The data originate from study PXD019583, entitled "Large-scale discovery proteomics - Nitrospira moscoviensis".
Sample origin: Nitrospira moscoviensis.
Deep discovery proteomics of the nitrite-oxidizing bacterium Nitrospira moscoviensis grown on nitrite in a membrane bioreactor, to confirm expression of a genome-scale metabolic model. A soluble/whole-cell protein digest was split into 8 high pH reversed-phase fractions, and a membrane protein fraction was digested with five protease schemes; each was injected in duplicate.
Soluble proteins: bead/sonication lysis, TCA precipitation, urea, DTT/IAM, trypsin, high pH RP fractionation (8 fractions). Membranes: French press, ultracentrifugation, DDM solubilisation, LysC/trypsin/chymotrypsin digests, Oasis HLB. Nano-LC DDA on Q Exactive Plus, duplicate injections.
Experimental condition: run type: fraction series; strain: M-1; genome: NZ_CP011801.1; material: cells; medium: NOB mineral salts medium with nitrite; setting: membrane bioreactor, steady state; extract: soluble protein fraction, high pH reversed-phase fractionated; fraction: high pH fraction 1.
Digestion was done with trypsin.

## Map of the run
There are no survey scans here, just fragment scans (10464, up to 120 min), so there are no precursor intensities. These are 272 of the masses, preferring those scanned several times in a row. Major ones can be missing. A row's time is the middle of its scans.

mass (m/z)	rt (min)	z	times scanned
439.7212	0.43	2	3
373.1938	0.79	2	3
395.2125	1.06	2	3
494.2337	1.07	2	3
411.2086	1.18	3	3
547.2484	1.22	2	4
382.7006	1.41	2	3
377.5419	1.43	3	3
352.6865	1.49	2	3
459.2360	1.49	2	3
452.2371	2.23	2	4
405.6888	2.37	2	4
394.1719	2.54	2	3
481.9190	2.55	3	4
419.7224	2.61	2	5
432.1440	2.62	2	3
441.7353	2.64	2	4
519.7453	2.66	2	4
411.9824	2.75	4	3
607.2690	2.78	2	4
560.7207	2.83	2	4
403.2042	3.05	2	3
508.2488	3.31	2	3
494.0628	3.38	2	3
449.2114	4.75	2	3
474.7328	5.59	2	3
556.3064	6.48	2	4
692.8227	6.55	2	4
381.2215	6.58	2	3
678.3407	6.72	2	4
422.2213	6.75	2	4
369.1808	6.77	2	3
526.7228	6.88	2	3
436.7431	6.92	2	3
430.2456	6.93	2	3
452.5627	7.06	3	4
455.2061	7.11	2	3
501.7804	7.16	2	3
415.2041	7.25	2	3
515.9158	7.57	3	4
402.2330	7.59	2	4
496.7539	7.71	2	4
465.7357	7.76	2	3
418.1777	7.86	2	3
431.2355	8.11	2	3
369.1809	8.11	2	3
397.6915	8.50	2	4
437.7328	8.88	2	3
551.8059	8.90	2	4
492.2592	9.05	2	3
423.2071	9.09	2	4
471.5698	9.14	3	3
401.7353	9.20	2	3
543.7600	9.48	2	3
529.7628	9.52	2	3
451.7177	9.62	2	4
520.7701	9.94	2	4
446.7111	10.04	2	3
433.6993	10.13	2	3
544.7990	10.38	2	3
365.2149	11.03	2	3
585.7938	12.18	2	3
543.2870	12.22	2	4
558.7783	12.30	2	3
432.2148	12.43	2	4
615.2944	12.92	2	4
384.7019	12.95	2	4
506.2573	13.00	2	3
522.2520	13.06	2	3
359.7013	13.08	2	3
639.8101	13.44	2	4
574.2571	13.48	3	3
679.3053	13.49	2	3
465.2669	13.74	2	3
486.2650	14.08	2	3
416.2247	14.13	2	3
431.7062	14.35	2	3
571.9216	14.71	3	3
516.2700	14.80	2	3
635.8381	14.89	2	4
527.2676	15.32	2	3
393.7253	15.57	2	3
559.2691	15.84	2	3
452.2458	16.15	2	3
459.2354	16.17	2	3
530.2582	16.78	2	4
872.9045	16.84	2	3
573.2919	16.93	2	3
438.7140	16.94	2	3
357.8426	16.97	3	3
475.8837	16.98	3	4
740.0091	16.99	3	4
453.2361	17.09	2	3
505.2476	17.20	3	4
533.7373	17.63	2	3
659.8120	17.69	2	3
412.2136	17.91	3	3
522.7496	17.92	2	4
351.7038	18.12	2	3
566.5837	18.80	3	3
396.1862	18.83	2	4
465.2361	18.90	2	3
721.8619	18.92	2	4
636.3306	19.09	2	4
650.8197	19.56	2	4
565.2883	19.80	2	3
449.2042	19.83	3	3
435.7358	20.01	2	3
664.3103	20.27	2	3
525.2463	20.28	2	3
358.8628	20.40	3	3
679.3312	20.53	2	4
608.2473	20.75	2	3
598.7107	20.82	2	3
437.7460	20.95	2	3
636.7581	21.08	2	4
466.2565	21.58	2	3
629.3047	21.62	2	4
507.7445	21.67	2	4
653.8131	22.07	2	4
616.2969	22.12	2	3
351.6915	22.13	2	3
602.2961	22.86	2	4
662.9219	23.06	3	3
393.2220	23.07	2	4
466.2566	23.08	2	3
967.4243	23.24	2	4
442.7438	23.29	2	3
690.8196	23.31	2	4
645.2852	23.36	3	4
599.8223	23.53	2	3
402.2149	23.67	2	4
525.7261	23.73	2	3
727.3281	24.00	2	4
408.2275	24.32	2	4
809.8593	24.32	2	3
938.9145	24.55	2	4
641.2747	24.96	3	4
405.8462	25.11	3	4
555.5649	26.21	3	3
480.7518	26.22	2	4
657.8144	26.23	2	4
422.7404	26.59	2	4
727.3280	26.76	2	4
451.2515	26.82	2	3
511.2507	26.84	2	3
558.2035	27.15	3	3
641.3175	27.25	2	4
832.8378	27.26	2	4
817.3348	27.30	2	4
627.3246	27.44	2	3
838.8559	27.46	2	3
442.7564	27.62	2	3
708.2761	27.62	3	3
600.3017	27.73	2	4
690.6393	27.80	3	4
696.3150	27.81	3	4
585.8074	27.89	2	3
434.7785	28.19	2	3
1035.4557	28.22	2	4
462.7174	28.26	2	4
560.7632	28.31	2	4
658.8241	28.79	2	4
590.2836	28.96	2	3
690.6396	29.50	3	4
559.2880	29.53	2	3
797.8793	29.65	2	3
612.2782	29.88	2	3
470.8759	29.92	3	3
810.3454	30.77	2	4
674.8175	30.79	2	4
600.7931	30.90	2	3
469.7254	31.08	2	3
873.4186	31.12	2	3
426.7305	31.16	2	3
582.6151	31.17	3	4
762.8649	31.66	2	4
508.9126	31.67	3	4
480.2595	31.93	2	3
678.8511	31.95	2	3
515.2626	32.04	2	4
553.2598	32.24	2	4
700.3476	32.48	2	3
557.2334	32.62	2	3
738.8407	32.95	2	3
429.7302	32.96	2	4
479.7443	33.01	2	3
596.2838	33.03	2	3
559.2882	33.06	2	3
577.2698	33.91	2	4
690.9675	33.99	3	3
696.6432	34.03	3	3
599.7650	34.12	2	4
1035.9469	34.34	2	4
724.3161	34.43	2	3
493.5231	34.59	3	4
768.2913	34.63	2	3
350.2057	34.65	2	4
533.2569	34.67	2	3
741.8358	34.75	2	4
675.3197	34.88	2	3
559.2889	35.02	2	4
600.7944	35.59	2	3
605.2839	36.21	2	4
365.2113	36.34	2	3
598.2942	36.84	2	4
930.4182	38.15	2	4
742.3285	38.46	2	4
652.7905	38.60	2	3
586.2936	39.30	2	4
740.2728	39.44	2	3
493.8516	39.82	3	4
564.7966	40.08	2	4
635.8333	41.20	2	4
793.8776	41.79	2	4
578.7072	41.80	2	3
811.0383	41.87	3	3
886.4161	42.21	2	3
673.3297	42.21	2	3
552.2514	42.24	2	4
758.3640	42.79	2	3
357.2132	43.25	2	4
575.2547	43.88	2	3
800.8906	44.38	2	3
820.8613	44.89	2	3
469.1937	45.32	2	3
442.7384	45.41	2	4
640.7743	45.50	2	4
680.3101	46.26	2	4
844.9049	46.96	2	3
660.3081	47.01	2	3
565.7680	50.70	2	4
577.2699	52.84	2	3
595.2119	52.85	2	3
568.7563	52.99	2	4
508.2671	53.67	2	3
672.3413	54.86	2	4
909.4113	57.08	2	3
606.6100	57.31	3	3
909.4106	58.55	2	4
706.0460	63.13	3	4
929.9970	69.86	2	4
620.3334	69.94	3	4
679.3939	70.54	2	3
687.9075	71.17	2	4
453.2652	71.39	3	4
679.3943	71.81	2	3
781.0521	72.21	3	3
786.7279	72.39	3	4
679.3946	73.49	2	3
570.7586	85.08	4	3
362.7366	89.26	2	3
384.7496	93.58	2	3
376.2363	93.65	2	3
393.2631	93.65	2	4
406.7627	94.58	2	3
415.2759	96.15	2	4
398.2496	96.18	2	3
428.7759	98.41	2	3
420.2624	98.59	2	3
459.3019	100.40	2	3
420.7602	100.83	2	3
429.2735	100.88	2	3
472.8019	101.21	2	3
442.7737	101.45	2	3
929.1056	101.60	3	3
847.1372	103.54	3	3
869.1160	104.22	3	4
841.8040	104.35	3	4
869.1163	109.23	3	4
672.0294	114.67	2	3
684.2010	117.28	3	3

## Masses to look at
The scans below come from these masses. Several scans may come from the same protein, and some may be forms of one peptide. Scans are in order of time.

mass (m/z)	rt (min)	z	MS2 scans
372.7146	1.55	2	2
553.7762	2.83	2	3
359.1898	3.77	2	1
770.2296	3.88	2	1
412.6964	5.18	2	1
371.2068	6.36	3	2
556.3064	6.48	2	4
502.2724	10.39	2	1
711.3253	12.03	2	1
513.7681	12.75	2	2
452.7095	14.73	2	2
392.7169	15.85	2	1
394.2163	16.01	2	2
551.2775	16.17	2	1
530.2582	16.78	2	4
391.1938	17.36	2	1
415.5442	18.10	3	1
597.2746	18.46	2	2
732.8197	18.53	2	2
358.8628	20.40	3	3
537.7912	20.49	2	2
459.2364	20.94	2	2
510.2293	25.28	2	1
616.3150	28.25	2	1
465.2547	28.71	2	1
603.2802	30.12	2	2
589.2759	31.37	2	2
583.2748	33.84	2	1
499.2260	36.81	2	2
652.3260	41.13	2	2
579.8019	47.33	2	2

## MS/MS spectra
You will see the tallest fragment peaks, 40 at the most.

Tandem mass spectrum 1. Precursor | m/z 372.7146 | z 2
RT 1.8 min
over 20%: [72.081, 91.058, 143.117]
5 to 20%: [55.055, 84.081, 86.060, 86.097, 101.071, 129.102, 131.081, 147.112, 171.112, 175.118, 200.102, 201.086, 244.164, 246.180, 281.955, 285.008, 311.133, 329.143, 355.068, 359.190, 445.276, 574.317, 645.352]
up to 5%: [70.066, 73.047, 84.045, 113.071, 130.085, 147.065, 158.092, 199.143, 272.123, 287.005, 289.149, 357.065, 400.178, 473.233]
Peaks accounted for:
- y1, 147.112
- y2, 246.180
- y4, 445.276
- y5, 574.317
- y6, 645.352
- b2, 171.112
- y1-18, 129.102
- y1-17, 130.085
- a2, 143.117
- int AQ, 200.102
- int AE, 201.086
- int AEA, 272.123
- int EAQ-18, 311.133
- int EAQ, 329.143
- int AEAQ, 400.178
- immonium V, 72.081
- immonium E-18, 84.045
- immonium K-17, 84.081
- immonium Q, 101.071
Top hit: VAEAQVK, high
Source protein: Putative Efflux transporter, RND family, MFP subunit, Macrolide-specific efflux protein (macA, A0A0K2G941)

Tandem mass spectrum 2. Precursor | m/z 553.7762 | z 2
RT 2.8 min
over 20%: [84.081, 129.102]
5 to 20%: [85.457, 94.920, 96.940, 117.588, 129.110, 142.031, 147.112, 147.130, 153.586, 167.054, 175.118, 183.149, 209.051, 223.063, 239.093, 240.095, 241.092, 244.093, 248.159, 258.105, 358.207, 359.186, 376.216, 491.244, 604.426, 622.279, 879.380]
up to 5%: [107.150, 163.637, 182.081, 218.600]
Peaks accounted for:
- y1, 147.112
- y2, 248.159
- y3, 376.216
- y4, 491.244
- y5, 622.279
- y7, 879.380
- y1-18, 129.102
- y3-18, 358.207
- y3-17, 359.186
- immonium K-17, 84.081
Top hit: KVEQMN(deam)QTK, high
Source protein: Small ribosomal subunit protein uS19 (rpsS, A0A0K2G9L0)

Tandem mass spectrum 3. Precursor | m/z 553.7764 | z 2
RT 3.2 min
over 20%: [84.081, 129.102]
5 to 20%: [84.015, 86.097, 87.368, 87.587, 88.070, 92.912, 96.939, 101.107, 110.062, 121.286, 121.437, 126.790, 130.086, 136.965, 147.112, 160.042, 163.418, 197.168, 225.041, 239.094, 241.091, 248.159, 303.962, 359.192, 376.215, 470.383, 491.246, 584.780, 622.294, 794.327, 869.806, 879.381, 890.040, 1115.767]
Same precursor as scan 2 and at about the same time. Shared peaks include that scan's y1, y2, y3, y4, y5 and y7.
Peaks accounted for:
- y1, 147.112
- y2, 248.159
- y3, 376.215
- y4, 491.246
- y5, 622.294
- y7, 879.381
- y1-18, 129.102
- y1-17, 130.086
- y3-17, 359.192
- a1, 101.107
- immonium K-17, 84.081
Top hit: KVEQMN(deam)QTK, high
Source protein: Small ribosomal subunit protein uS19 (rpsS, A0A0K2G9L0)

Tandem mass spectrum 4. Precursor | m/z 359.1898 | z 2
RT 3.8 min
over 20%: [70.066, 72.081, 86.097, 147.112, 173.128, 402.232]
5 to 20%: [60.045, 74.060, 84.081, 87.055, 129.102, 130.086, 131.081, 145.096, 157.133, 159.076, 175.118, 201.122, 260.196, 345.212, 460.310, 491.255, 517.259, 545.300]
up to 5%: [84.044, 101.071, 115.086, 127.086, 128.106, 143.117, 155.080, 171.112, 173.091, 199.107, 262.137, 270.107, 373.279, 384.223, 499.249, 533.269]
Peaks accounted for:
- y1, 147.112
- y3, 345.212
- y4, 402.232
- y5, 517.259
- b2, 201.122
- y1-18, 129.102
- y1-17, 130.086
- y4-18, 384.223
- y5-18, 499.249
- a1, 60.045
- a2, 173.128
- int GP-28, 127.086
- int GP, 155.080
- int PT-28, 171.112
- int PT, 199.107
- int DGP, 270.107
- immonium P, 70.066
- immonium T, 74.060
- immonium K-17, 84.081
- immonium L/I, 86.097
Top hit: SLDGPTK, fairly high
Source protein: Urate oxidase N-terminal domain-containing protein (NITMOv2_4065, A0A0K2GHX6)

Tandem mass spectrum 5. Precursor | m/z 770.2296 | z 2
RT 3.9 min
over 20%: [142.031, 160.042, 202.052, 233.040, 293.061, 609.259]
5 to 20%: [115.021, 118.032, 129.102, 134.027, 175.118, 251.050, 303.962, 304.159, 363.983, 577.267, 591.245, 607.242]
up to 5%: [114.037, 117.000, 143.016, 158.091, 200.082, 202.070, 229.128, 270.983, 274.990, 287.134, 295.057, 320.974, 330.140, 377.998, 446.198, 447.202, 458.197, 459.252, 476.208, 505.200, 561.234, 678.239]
Peaks accounted for: none made
Top hit: unidentified

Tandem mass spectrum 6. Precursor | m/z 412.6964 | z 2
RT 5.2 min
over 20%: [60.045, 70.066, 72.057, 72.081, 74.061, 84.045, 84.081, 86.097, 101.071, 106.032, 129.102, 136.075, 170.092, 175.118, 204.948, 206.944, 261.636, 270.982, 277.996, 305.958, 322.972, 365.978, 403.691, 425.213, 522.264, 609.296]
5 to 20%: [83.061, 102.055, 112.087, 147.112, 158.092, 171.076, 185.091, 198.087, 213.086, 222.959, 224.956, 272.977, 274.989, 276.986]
Peaks accounted for:
- y1, 175.118
- y3, 425.213
- y4, 522.264
- y4^2+, 261.636
- y5, 609.296
- y1-17, 158.092
- b2-18, 198.087
- a1, 101.071
- parent-18^2+, 403.691
- immonium S, 60.045
- immonium P, 70.066
- immonium Q-17, 84.045
- immonium R-17, 112.087
- immonium Y, 136.075
Top hit: QSSPSYR, high
Source protein: DUF3592 domain-containing protein (NITMOv2_1065, A0A0K2G954)

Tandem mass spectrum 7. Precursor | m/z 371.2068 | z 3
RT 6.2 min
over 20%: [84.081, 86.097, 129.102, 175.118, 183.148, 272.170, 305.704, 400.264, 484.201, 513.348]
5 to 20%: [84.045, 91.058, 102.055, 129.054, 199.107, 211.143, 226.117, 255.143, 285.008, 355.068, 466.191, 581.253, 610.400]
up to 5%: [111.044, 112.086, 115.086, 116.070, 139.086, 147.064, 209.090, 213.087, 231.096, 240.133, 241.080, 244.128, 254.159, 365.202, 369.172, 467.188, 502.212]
Peaks accounted for:
- y1, 175.118
- y2, 272.170
- y3, 400.264
- y4, 513.348
- y5, 610.400
- y5^2+, 305.704
- b4, 502.212
- y2-18, 254.159
- y2-17, 255.143
- b2-18, 241.080
- b3-18, 369.172
- b4-18, 484.201
- b5-18, 581.253
- a1, 102.055
- a2, 231.096
- parent-18^3+, 365.202
- int PL-28, 183.148
- int PL, 211.143
- int DP, 213.087
- int KD, 244.128
- immonium E-18, 84.045
- immonium K-17, 84.081
- immonium L/I, 86.097
- immonium R-17, 112.086
Top hit: EEKDPLKPR, high
Source protein: Putative Monoheme cytochrome c (NITMOv2_3685, A0A0K2GHH6)

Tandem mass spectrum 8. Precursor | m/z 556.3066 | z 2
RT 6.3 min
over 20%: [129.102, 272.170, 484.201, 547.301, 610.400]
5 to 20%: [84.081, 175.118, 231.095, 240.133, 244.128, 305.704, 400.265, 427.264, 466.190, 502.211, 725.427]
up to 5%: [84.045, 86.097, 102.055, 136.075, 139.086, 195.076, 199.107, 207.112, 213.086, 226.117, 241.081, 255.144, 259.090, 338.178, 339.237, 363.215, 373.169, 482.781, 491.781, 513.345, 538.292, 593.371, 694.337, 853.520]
The same neutral mass as scan 7, at another charge and at about the same time. Recurring here: scan 7's b4, y1, y2, y3, y4, y5 and y5^2+.
Peaks accounted for:
- y1, 175.118
- y2, 272.170
- y3, 400.265
- y4, 513.345
- y5, 610.400
- y5^2+, 305.704
- y6, 725.427
- y6^2+, 363.215
- y7, 853.520
- y7^2+, 427.264
- y8^2+, 491.781
- b2, 259.090
- b4, 502.211
- y2-17, 255.144
- y5-17, 593.371
- y8-18^2+, 482.781
- b2-18, 241.081
- b4-18, 484.201
- b6-18, 694.337
- a1, 102.055
- a2, 231.095
- parent-18^2+, 547.301
- int DP, 213.086
- int KD, 244.128
- int PLK, 339.237
- int EKD, 373.169
- immonium E-18, 84.045
- immonium K-17, 84.081
- immonium L/I, 86.097
Top hit: EEKDPLKPR, high
Source protein: Putative Monoheme cytochrome c (NITMOv2_3685, A0A0K2GHH6)

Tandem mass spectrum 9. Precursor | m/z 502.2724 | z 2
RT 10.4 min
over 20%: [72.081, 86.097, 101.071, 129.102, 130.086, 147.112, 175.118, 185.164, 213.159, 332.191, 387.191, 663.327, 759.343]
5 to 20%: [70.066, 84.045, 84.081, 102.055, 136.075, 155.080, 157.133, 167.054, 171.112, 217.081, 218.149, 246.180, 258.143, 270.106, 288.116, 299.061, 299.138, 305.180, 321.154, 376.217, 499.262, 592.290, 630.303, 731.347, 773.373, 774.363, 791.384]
Peaks accounted for:
- y1, 147.112
- y2, 218.149
- y3, 305.180
- y4, 376.217
- y6, 592.290
- y7, 663.327
- y8, 791.384
- b2, 213.159
- y1-18, 129.102
- y1-17, 130.086
- y8-18, 773.373
- y8-17, 774.363
- y8-18^2+, 387.191
- a2, 185.164
- int SE, 217.081
- int ASE-18, 270.106
- int ASE, 288.116
- immonium V, 72.081
- immonium E-18, 84.045
- immonium K-17, 84.081
- immonium L/I, 86.097
- immonium Q, 101.071
- immonium E, 102.055
Top hit: LVQASEASAK, high
Source protein: Putative membrane protein (NITMOv2_3347, A0A0K2GFV9)

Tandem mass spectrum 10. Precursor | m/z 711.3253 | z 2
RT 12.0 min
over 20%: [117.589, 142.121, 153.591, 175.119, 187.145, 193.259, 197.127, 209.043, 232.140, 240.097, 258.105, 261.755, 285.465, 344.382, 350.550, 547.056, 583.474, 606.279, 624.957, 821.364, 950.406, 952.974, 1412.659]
Peaks accounted for:
- y1, 175.119
- y2, 232.140
- y6, 606.279
- y8, 821.364
- y9, 950.406
- b2-18, 197.127
- a2, 187.145
- int EQ-18, 240.097
- int EQ, 258.105
Top hit: LTEQESQSSEAGR, fairly high
Source protein: Putative Peptidase M (NITMOv2_4439, A0A0K2GIM5)

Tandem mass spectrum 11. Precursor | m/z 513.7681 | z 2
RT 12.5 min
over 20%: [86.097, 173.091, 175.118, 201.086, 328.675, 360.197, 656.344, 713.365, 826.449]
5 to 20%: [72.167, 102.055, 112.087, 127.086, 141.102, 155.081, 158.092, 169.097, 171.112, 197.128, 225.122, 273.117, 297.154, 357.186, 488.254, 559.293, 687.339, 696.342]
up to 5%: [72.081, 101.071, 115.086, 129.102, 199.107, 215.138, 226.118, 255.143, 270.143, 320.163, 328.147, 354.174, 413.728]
Peaks accounted for:
- y1, 175.118
- y3, 360.197
- y4, 488.254
- y5, 559.293
- y6, 656.344
- y6^2+, 328.675
- y7, 713.365
- y7^2+, 357.186
- y8, 826.449
- y8^2+, 413.728
- b2, 201.086
- y1-17, 158.092
- y6-17^2+, 320.163
- y7-17, 696.342
- a2, 173.091
- int GP-28, 127.086
- int PA-28, 141.102
- int GP, 155.081
- int PA, 169.097
- int IG, 171.112
- int GPA, 226.118
- int PAQ, 297.154
- int GPAQ, 354.174
- immonium L/I, 86.097
- immonium Q, 101.071
- immonium E, 102.055
- immonium R-17, 112.087
Top hit: AEIGPAQGQR, high
Source protein: Fe2OG dioxygenase domain-containing protein (NITMOv2_3669, A0A0K2GGJ4)

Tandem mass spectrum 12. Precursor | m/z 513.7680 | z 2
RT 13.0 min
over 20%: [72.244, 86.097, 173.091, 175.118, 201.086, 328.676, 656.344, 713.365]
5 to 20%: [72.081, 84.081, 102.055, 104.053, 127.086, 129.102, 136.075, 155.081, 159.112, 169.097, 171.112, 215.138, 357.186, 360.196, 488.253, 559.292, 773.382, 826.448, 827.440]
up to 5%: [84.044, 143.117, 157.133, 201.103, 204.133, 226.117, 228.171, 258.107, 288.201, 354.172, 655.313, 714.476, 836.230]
The same precursor as scan 11 and at about the same time. Recurring here: that scan's y3, y4, y5, y6, y6^2+, y7, y7^2+ and y8.
Peaks accounted for:
- y1, 175.118
- y3, 360.196
- y4, 488.253
- y5, 559.292
- y6, 656.344
- y6^2+, 328.676
- y7, 713.365
- y7^2+, 357.186
- y8, 826.448
- b2, 201.086
- a2, 173.091
- int GP-28, 127.086
- int IG-28, 143.117
- int GP, 155.081
- int PA, 169.097
- int IG, 171.112
- int GPA, 226.117
- immonium E-18, 84.044
- immonium L/I, 86.097
- immonium E, 102.055
Top hit: AEIGPAQGQR, high
Source protein: Fe2OG dioxygenase domain-containing protein (NITMOv2_3669, A0A0K2GGJ4)

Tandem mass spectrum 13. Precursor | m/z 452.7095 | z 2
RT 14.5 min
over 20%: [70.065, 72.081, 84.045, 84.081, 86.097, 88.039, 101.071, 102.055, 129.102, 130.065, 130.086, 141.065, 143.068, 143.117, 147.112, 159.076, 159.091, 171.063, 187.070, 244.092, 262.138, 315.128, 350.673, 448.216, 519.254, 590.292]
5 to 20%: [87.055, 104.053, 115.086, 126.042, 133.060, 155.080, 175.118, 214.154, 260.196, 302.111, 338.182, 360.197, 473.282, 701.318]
Peaks accounted for:
- y1, 147.112
- y2, 262.138
- y3, 448.216
- y4, 519.254
- y5, 590.292
- b2, 187.070
- b3, 315.128
- y1-18, 129.102
- y1-17, 130.086
- y6-17, 701.318
- y6-18^2+, 350.673
- a2, 159.076
- immonium Q-17, 84.045
- immonium K-17, 84.081
- immonium D, 88.039
- immonium Q, 101.071
- immonium W, 159.091
Top hit: ADQAAWDK, high
Source protein: Osmotically inducible, stress-inducible membrane protein (osmC, A0A0K2GCW1)

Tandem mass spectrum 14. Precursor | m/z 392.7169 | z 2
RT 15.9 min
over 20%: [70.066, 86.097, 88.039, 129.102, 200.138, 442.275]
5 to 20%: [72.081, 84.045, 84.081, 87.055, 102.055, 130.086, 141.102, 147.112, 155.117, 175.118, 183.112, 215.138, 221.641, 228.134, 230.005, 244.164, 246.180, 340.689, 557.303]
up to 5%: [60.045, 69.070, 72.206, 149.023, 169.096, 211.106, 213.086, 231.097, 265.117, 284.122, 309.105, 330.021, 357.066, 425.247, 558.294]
Peaks accounted for:
- y1, 175.118
- y4, 442.275
- y4^2+, 221.641
- y5, 557.303
- b2, 228.134
- y4-17, 425.247
- b2-17, 211.106
- a1, 87.055
- a2, 200.138
- int PA-28, 141.102
- int PA, 169.096
- int DP, 213.086
- int DPA, 284.122
- immonium P, 70.066
- immonium V, 72.081
- immonium L/I, 86.097
- immonium D, 88.039
Top hit: NIDPAVR, medium
Source protein: Glutamyl-tRNA reductase (hemA, A0A0K2GC53), if the peptide is right

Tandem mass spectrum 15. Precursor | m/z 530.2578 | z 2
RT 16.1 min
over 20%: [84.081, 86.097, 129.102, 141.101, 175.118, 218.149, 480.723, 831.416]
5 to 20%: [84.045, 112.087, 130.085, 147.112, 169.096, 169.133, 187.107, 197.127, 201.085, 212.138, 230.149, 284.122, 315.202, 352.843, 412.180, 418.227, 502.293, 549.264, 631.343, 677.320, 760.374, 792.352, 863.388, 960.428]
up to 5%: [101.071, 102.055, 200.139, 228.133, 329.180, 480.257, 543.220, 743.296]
Peaks accounted for:
- y1, 147.112
- y2, 218.149
- y4, 418.227
- y5, 549.264
- y6, 677.320
- y7, 792.352
- y8, 863.388
- y9^2+, 480.723
- b2, 197.127
- y1-18, 129.102
- y1-17, 130.085
- y2-18, 200.139
- y3-18, 329.180
- a2, 169.133
- int PAD, 284.122
- int PADQ, 412.180
- int PADQM, 543.220
- immonium E-18, 84.045
- immonium K-17, 84.081
- immonium Q, 101.071
- immonium E, 102.055
Top hit: VPADQMAEAK, high
Source protein: Putative Monoheme cytochrome c (NITMOv2_3685, A0A0K2GHH6)

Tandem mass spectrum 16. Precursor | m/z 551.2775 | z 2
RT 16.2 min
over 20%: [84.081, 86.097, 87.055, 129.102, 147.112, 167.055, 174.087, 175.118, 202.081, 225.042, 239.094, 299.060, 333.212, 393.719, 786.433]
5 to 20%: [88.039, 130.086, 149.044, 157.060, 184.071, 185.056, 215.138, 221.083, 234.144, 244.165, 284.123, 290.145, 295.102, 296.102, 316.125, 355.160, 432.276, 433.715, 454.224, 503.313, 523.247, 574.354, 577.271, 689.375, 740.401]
Peaks accounted for:
- y1, 147.112
- y3, 333.212
- y4, 432.276
- y5, 503.313
- y6, 574.354
- y7, 689.375
- y8, 786.433
- y8^2+, 393.719
- b2, 202.081
- b3, 316.125
- y1-18, 129.102
- y1-17, 130.086
- b2-18, 184.071
- b2-17, 185.056
- a1, 87.055
- a2, 174.087
- int PDA, 284.123
- int PDAA, 355.160
- int PDAAV, 454.224
- immonium K-17, 84.081
- immonium D, 88.039
Top hit: NSNPDAAVSVK, high
Source protein: Glutamate synthase [NADPH] large chain (gltB, A0A0K2GHL8)

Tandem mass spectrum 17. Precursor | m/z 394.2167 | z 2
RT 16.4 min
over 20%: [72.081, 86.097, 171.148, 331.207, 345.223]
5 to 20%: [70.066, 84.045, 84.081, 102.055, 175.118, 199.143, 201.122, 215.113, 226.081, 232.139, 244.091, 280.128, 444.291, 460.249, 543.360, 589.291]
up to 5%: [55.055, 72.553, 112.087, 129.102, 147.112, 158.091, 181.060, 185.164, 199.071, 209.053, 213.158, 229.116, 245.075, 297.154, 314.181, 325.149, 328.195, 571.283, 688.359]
Peaks accounted for:
- y1, 175.118
- y2, 232.139
- y3, 345.223
- y4, 460.249
- y5, 589.291
- y6, 688.359
- b2, 199.143
- y1-17, 158.091
- y2-17, 215.113
- y3-17, 328.195
- y5-18, 571.283
- a2, 171.148
- int VE-28, 201.122
- int VE, 229.116
- int ED, 245.075
- immonium V, 72.081
- immonium E-18, 84.045
- immonium L/I, 86.097
- immonium E, 102.055
- immonium R-17, 112.087
Top hit: VVEDIGR, high
Source protein: 3-oxoacyl-[acyl-carrier-protein] reductase FabG (fabG, A0A0K2G7G5)

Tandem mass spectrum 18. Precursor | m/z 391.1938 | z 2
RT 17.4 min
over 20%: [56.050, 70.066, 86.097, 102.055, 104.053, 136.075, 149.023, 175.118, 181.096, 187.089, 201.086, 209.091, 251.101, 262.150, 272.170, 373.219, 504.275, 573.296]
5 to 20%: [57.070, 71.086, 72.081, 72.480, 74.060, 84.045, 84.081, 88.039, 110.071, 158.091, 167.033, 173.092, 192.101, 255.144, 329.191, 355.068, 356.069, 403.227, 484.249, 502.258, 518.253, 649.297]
Peaks accounted for:
- y1, 175.118
- y2, 272.170
- y3, 373.219
- y4, 502.258
- y5, 573.296
- b2, 209.091
- y1-17, 158.091
- y2-17, 255.144
- y4-18, 484.249
- a1, 84.045
- a2, 181.096
- immonium P, 70.066
- immonium T, 74.060
- immonium E, 102.055
Top hit: (pyro)-QPAETPR, high
Source protein: TniQ domain-containing protein (NITMOv2_0117, A0A0K2G7H6)

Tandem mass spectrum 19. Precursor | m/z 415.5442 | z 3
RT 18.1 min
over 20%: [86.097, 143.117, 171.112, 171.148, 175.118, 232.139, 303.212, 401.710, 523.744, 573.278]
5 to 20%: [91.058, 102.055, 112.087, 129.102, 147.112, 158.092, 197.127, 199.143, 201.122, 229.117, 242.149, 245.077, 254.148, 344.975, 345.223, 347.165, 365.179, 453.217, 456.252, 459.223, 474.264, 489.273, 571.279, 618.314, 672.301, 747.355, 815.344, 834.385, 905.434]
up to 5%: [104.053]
Against scan 17, the neutral mass is about 457.19 Da heavier. The peaks in common include scan 17's b2, y1 and y2.
Peaks accounted for:
- y1, 175.118
- y2, 232.139
- y3, 347.165
- y7^2+, 401.710
- y8^2+, 459.223
- y9^2+, 523.744
- y10^2+, 573.278
- b2, 199.143
- y1-17, 158.092
- y6-17, 672.301
- a2, 171.148
- int IG-28, 143.117
- int IG, 171.112
- int VE-28, 201.122
- int VE, 229.117
- int ED, 245.077
- int IGRE, 456.252
- immonium L/I, 86.097
- immonium E, 102.055
- immonium R-17, 112.087
Top hit: VVEDIGREN(deam)GR, high
Source protein: 3-oxoacyl-[acyl-carrier-protein] reductase FabG (fabG, A0A0K2G7G5)

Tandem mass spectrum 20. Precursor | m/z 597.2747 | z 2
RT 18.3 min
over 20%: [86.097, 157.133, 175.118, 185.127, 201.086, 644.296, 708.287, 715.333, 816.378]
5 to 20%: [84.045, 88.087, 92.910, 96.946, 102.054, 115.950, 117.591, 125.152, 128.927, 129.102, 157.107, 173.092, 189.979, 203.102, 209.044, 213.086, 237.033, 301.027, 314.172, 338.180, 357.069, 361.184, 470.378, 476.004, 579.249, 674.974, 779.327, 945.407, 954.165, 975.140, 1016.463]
Peaks accounted for:
- y1, 175.118
- y3, 361.184
- y5, 579.249
- y6, 708.287
- y7, 779.327
- b2, 185.127
- b3, 314.172
- y1-18, 157.107
- y6-64, 644.296
- y7-64, 715.333
- y8-64, 816.378
- y10-64, 1016.463
- a2, 157.133
- int TA, 173.092
- int AE, 201.086
- immonium E-18, 84.045
- immonium L/I, 86.097
- immonium E, 102.054
Top hit: LAETAEAM(ox)ADR, high
Source protein: Uncharacterized protein (NITMOv2_2530, A0A0K2GDC5)

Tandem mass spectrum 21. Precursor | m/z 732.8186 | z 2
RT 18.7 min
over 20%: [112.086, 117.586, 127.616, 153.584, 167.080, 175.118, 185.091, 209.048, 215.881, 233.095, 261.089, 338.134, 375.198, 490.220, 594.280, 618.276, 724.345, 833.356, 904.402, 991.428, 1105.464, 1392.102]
Peaks accounted for:
- y1, 175.118
- y3, 375.198
- y4, 490.220
- y5, 618.276
- y7, 833.356
- y8, 904.402
- y9, 991.428
- y10, 1105.464
- b2, 261.089
- a2, 233.095
- immonium R-17, 112.086
Top hit: EMVNSASQQDAER, high
Source protein: Putative membrane protein (NITMOv2_3347, A0A0K2GFV9)

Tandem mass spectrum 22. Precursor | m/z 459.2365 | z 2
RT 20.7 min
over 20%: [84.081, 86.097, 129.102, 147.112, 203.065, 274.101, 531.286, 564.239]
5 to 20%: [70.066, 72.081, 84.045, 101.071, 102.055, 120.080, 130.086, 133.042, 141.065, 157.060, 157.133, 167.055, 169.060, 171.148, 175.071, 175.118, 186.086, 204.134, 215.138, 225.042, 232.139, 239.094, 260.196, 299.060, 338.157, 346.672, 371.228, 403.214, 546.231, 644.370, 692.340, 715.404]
Peaks accounted for:
- y1, 175.118
- y5, 531.286
- y6, 644.370
- y7, 715.404
- b2, 203.065
- b3, 274.101
- a2, 175.071
- immonium V, 72.081
- immonium E-18, 84.045
- immonium L/I, 86.097
- immonium E, 102.055
Top hit: SDAIGEVAR, high
Source protein: Glutamate synthase [NADPH] large chain (gltB, A0A0K2GHL8)

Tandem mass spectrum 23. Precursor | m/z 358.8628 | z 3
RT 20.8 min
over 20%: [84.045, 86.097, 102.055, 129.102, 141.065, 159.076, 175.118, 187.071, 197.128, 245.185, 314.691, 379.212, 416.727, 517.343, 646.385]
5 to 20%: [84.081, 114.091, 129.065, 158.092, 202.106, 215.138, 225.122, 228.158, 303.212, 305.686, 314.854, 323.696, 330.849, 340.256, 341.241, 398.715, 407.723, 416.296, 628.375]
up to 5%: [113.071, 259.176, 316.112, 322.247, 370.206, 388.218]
Peaks accounted for:
- y1, 175.118
- y2, 303.212
- y3, 416.296
- y4, 517.343
- y4^2+, 259.176
- y5, 646.385
- y5^2+, 323.696
- y6^2+, 388.218
- y7^2+, 416.727
- y1-17, 158.092
- y5-18, 628.375
- y5-18^2+, 314.691
- y6-18^2+, 379.212
- y7-18^2+, 407.723
- b2-18, 225.122
- a1, 102.055
- a2, 215.138
- int GE-28, 159.076
- int GE, 187.071
- int GEE, 316.112
- immonium E-18, 84.045
- immonium K-17, 84.081
- immonium L/I, 86.097
Top hit: ELGEETLKR, high
Source protein: Glutamate synthase [NADPH] large chain (gltB, A0A0K2GHL8)

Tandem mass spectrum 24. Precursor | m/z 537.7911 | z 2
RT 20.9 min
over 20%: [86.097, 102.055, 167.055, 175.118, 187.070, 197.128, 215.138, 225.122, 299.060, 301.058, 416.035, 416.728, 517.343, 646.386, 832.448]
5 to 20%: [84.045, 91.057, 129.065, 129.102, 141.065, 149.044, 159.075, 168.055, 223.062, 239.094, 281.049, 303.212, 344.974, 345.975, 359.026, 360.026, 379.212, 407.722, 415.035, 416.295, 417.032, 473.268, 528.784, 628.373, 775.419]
Same neutral mass as scan 23, at another charge and at about the same time. Recurring here: scan 23's y1, y2, y3, y4, y5 and y7^2+.
Peaks accounted for:
- y1, 175.118
- y2, 303.212
- y3, 416.295
- y4, 517.343
- y5, 646.386
- y6, 775.419
- y7, 832.448
- y7^2+, 416.728
- y8^2+, 473.268
- y5-18, 628.373
- y6-18^2+, 379.212
- y7-18^2+, 407.722
- b2-18, 225.122
- a1, 102.055
- a2, 215.138
- parent-18^2+, 528.784
- int GE-28, 159.075
- int GE, 187.070
- immonium E-18, 84.045
- immonium L/I, 86.097
Top hit: ELGEETLKR, high
Source protein: Glutamate synthase [NADPH] large chain (gltB, A0A0K2GHL8)

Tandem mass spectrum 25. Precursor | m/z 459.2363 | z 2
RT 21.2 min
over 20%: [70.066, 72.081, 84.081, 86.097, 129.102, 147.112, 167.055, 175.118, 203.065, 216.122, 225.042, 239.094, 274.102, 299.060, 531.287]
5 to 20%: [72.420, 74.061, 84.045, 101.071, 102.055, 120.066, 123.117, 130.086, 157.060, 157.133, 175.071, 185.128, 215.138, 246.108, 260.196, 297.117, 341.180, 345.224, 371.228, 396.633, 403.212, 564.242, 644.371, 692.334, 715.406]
Same precursor as scan 22 and at about the same time. The peaks in common include that scan's b2, b3, y1, y5, y6 and y7.
Peaks accounted for:
- y1, 175.118
- y3, 345.224
- y5, 531.287
- y6, 644.371
- y7, 715.406
- b2, 203.065
- b3, 274.102
- a2, 175.071
- a3, 246.108
- immonium V, 72.081
- immonium E-18, 84.045
- immonium L/I, 86.097
- immonium E, 102.055
Top hit: SDAIGEVAR, high
Source protein: Glutamate synthase [NADPH] large chain (gltB, A0A0K2GHL8)

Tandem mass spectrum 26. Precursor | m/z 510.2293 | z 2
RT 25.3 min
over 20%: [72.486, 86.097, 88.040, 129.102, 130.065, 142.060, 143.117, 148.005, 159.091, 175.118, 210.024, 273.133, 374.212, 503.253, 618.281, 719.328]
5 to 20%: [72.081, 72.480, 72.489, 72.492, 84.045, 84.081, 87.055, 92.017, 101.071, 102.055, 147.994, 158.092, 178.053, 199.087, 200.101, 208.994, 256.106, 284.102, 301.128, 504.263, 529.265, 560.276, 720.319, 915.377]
Peaks accounted for:
- y1, 175.118
- y3, 374.212
- y4, 503.253
- y5, 618.281
- y6, 719.328
- b2, 301.128
- y1-17, 158.092
- b2-17, 284.102
- a1, 87.055
- a2, 273.133
- immonium E-18, 84.045
- immonium D, 88.040
- immonium Q, 101.071
- immonium E, 102.055
- immonium W, 159.091
Top hit: NWTDEAQR, high
Source protein: Phage-related protein (NITMOv2_2030, A0A0K2GCY5)

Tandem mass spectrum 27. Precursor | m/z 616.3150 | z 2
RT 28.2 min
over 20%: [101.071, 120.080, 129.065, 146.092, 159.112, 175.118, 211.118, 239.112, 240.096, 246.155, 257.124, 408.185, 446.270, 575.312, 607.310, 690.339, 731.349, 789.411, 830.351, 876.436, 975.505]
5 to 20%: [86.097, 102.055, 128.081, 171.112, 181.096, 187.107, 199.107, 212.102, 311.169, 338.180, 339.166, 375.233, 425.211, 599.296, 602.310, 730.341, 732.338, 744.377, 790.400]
Peaks accounted for:
- y1, 175.118
- y3, 375.233
- y4, 446.270
- y5, 575.312
- y6, 690.339
- y7, 789.411
- y8, 876.436
- y9, 975.505
- b2, 257.124
- b2-18, 239.112
- b2-17, 240.096
- b3-18, 338.180
- b3-17, 339.166
- b4-18, 425.211
- a1, 101.071
- parent-18^2+, 607.310
- int VS-28, 159.112
- int VS, 187.107
- immonium E, 102.055
Top hit: QQVSVDEATVR, high
Source protein: Uncharacterized protein (NITMOv2_3852, A0A0K2GH24)

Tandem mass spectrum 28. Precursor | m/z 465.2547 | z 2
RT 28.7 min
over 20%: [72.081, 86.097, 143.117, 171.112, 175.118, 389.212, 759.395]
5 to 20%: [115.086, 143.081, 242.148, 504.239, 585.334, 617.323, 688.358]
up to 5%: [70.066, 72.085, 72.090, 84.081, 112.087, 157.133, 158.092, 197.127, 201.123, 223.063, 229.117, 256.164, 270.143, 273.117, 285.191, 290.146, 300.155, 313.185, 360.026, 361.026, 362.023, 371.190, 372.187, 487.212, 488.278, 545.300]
Peaks accounted for:
- y1, 175.118
- y2, 290.146
- y3, 389.212
- y4, 504.239
- y5, 617.323
- y6, 688.358
- y7, 759.395
- b2, 171.112
- b3, 242.148
- b4, 313.185
- y1-17, 158.092
- y2-17, 273.117
- y3-17, 372.187
- y4-17, 487.212
- a2, 143.117
- a4, 285.191
- int AA-28, 115.086
- int AA, 143.081
- int LD-28, 201.123
- int LD, 229.117
- int AAL, 256.164
- int ALD, 300.155
- int AALD, 371.190
- immonium V, 72.081
- immonium L/I, 86.097
- immonium R-17, 112.087
Top hit: AVAALDVDR, high
Source protein: Putative 2-oxoglutarate-Fe(II) oxygenase superfamily (NITMOv2_0492, A0A0K2G7K3)

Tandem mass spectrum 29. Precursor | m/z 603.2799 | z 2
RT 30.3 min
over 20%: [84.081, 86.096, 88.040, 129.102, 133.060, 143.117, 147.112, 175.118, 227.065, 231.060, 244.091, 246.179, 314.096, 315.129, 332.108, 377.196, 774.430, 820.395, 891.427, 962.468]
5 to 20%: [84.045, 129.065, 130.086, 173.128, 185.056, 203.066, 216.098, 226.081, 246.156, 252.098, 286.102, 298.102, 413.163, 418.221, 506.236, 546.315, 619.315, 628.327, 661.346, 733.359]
Peaks accounted for:
- y1, 175.118
- y2, 246.156
- y3, 377.196
- y4, 506.236
- y5, 619.315
- y6, 733.359
- y7, 820.395
- y8, 891.427
- y9, 962.468
- b2, 244.091
- b3, 315.129
- b2-18, 226.081
- b2-17, 227.065
- b3-17, 298.102
- a1, 88.040
- a2, 216.098
- immonium E-18, 84.045
- immonium L/I, 86.096
Top hit: DQAASNLEMAR, high
Source protein: Putative Efflux transporter, RND family, MFP subunit, Macrolide-specific efflux protein (macA, A0A0K2G941)

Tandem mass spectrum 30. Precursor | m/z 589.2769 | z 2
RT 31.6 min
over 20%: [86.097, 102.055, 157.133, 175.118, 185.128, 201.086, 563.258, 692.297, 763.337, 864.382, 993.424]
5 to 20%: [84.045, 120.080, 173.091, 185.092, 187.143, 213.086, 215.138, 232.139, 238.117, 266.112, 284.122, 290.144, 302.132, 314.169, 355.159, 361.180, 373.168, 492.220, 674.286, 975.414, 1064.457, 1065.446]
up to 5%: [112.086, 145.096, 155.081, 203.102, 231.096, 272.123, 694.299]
Relative to scan 20, this peptide measures about 16.00 Da lighter. Shared peaks include that scan's b2, b3, y1 and y3. Moved by the same mass: scan 20's y5 to 563.258, y6 to 692.297, y7 to 763.337.
Peaks accounted for:
- y1, 175.118
- y2, 290.144
- y3, 361.180
- y4, 492.220
- y5, 563.258
- y6, 692.297
- y7, 763.337
- y8, 864.382
- y9, 993.424
- y10, 1064.457
- b2, 185.128
- b3, 314.169
- y6-18, 674.286
- y7-18^2+, 373.168
- y9-18, 975.414
- a2, 157.133
- int TA-28, 145.096
- int TA-18, 155.081
- int TA, 173.091
- int AE, 201.086
- int ET-28, 203.102
- int ET-18, 213.086
- int ET, 231.096
- int AEA, 272.123
- int AET-18, 284.122
- int AET, 302.132
- immonium E-18, 84.045
- immonium L/I, 86.097
- immonium E, 102.055
- immonium R-17, 112.086
Top hit: LAETAEAMADR, high
Source protein: Uncharacterized protein (NITMOv2_2530, A0A0K2GDC5)

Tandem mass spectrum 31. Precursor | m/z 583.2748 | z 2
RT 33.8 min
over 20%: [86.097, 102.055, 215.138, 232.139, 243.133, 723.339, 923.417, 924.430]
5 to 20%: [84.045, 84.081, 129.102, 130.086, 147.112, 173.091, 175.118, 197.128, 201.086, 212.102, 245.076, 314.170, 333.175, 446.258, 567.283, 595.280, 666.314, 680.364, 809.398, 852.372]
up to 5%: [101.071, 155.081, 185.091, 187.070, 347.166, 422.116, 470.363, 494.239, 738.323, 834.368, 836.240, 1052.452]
Peaks accounted for:
- y1, 175.118
- y2, 232.139
- y3, 347.166
- y4, 494.239
- y5, 595.280
- y6, 666.314
- y7, 723.339
- y8, 852.372
- y9, 923.417
- y10, 1052.452
- b2, 243.133
- b3, 314.170
- y8-18, 834.368
- a2, 215.138
- int AT-18, 155.081
- int AT, 173.091
- int EG, 187.070
- int EA, 201.086
- immonium E-18, 84.045
- immonium L/I, 86.097
- immonium E, 102.055
Top hit: LEAEGATFDGR, high
Source protein: Adenosyl-chloride synthase (NITMOv2_3319, A0A0K2GGF8)

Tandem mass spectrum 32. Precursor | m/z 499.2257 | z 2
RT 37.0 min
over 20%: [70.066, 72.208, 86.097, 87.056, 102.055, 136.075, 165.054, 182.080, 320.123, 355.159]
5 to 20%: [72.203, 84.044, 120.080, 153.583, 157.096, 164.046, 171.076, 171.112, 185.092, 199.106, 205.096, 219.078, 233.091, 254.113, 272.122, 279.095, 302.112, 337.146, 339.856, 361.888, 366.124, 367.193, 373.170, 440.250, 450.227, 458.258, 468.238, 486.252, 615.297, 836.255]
Peaks accounted for:
- y1, 182.080
- b2, 199.106
- b4, 373.170
- b5, 486.252
- b6, 615.297
- y2-17, 279.095
- y3-17, 366.124
- b4-18, 355.159
- b5-18, 468.238
- a2, 171.112
- a5, 458.258
- int PS-28, 157.096
- int PS, 185.092
- int PSS-18, 254.113
- int PSS, 272.122
- immonium P, 70.066
- immonium E-18, 84.044
- immonium L/I, 86.097
- immonium N, 87.056
- immonium E, 102.055
- immonium Y, 136.075
Top hit: TPSSLESNY, high
Source protein: HD/PDEase domain-containing protein (NITMOv2_3545, A0A0K2GH56)

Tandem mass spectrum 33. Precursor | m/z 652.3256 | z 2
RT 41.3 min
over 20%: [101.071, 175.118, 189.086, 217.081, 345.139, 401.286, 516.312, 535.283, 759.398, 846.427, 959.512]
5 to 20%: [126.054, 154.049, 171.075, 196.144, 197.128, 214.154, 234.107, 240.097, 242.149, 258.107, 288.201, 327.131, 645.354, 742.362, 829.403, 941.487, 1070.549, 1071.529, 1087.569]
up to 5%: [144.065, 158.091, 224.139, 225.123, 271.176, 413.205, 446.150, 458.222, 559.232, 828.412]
Peaks accounted for:
- y1, 175.118
- y2, 288.201
- y3, 401.286
- y4, 516.312
- y5, 645.354
- y6, 759.398
- y7, 846.427
- y8, 959.512
- y9, 1087.569
- b2, 217.081
- b3, 345.139
- b4, 458.222
- y1-17, 158.091
- y2-17, 271.176
- y6-17, 742.362
- y7-18, 828.412
- y7-17, 829.403
- y9-17, 1070.549
- y9-18^2+, 535.283
- b3-18, 327.131
- a2, 189.086
- int QL-28, 214.154
- int EQ-18, 240.097
- int QL, 242.149
- int EQ, 258.107
- int SNED, 446.150
- immonium Q, 101.071
Top hit: SEQLSNEDLIR, high
Source protein: Methionine synthase (metH, A0A0K2GCU2)

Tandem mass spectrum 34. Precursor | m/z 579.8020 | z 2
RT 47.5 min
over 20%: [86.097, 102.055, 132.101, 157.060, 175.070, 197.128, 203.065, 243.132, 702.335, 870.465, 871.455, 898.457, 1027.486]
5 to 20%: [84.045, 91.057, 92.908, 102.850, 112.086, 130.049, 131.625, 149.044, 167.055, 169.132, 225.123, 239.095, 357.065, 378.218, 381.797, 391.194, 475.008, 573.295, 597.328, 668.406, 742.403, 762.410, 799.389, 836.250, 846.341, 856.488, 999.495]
Peaks accounted for:
- y1, 132.101
- y6, 742.403
- b2, 203.065
- b5, 573.295
- b6, 702.335
- b7, 799.389
- b8, 898.457
- y2-18, 243.132
- b7-18^2+, 391.194
- a2, 175.070
- a8, 870.465
- int PV-28, 169.132
- int PV, 197.128
- immonium E-18, 84.045
- immonium L/I, 86.097
- immonium E, 102.055
- immonium R-17, 112.086
Top hit: SDTIREPVEI, high
Source protein: Uncharacterized protein (NITMOv2_3488, A0A0K2GFZ4)

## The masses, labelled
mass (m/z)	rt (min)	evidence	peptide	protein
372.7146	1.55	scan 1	VAEAQVK	macA
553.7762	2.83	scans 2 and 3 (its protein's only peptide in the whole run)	KVEQMN(deam)QTK	rpsS (rests on one peptide)
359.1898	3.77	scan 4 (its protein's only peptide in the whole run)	SLDGPTK	Urate oxidase N-terminal domain-containing protein (A0A0K2GHX6) (rests on one peptide)
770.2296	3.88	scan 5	unknown	-
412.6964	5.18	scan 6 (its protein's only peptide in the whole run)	QSSPSYR	DUF3592 domain-containing protein (A0A0K2G954) (rests on one peptide)
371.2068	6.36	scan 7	EEKDPLKPR	Putative Monoheme cytochrome c (A0A0K2GHH6)
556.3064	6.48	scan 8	EEKDPLKPR	Putative Monoheme cytochrome c (A0A0K2GHH6)
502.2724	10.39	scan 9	LVQASEASAK	Putative membrane protein (A0A0K2GFV9)
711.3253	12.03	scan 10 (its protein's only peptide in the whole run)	LTEQESQSSEAGR	Putative Peptidase M (A0A0K2GIM5) (rests on one peptide)
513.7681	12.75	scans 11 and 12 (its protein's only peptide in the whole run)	AEIGPAQGQR	Fe2OG dioxygenase domain-containing protein (A0A0K2GGJ4) (rests on one peptide)
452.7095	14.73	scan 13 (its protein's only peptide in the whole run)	ADQAAWDK	osmC (rests on one peptide)
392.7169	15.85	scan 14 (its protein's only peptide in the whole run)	NIDPAVR (uncertain)	hemA, if the peptide is right (rests on one peptide)
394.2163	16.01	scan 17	VVEDIGR	fabG
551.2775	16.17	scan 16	NSNPDAAVSVK	gltB
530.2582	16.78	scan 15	VPADQMAEAK	Putative Monoheme cytochrome c (A0A0K2GHH6)
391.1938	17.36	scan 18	(pyro)-QPAETPR	TniQ domain-containing protein (A0A0K2G7H6)
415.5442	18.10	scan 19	VVEDIGREN(deam)GR	fabG
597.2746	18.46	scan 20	LAETAEAM(ox)ADR	Uncharacterized protein (A0A0K2GDC5)
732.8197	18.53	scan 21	EMVNSASQQDAER	Putative membrane protein (A0A0K2GFV9)
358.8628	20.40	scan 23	ELGEETLKR	gltB
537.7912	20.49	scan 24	ELGEETLKR	gltB
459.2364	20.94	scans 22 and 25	SDAIGEVAR	gltB
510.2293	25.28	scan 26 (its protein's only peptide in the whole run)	NWTDEAQR	Phage-related protein (A0A0K2GCY5) (rests on one peptide)
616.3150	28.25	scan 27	QQVSVDEATVR	Uncharacterized protein (A0A0K2GH24)
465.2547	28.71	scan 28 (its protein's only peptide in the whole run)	AVAALDVDR	Putative 2-oxoglutarate-Fe(II) oxygenase superfamily (A0A0K2G7K3) (rests on one peptide)
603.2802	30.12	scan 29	DQAASNLEMAR	macA
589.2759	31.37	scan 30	LAETAEAMADR	Uncharacterized protein (A0A0K2GDC5)
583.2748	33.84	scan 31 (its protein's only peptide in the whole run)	LEAEGATFDGR	Adenosyl-chloride synthase (A0A0K2GGF8) (rests on one peptide)
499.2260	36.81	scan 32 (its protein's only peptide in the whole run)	TPSSLESNY	HD/PDEase domain-containing protein (A0A0K2GH56) (rests on one peptide)
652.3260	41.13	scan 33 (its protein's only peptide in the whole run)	SEQLSNEDLIR	metH (rests on one peptide)
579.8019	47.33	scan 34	SDTIREPVEI	Uncharacterized protein (A0A0K2GFZ4)

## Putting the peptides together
- Scans 1 and 29: 2 peptides of Putative Efflux transporter, RND family, MFP subunit, Macrolide-specific efflux protein (macA, A0A0K2G941). These scans cover residues 99-109 and 159-165 of its 415 residues.
- Scans 7, 8 and 15: 2 peptides of Putative Monoheme cytochrome c (NITMOv2_3685, A0A0K2GHH6). These scans cover residues 25-43 of its 149 residues.
- Scans 9 and 21: 2 peptides of Putative membrane protein (NITMOv2_3347, A0A0K2GFV9). These scans cover residues 223-232 and 427-439 of its 656 residues.
- Scans 16, 22, 23, 24 and 25: 3 peptides of Glutamate synthase [NADPH] large chain (gltB, A0A0K2GHL8). These scans cover residues 136-144, 777-785 and 1016-1026 of its 1506 residues.
- Scans 17 and 19: 2 peptides of 3-oxoacyl-[acyl-carrier-protein] reductase FabG (fabG, A0A0K2G7G5). These scans cover residues 46-56 of its 251 residues.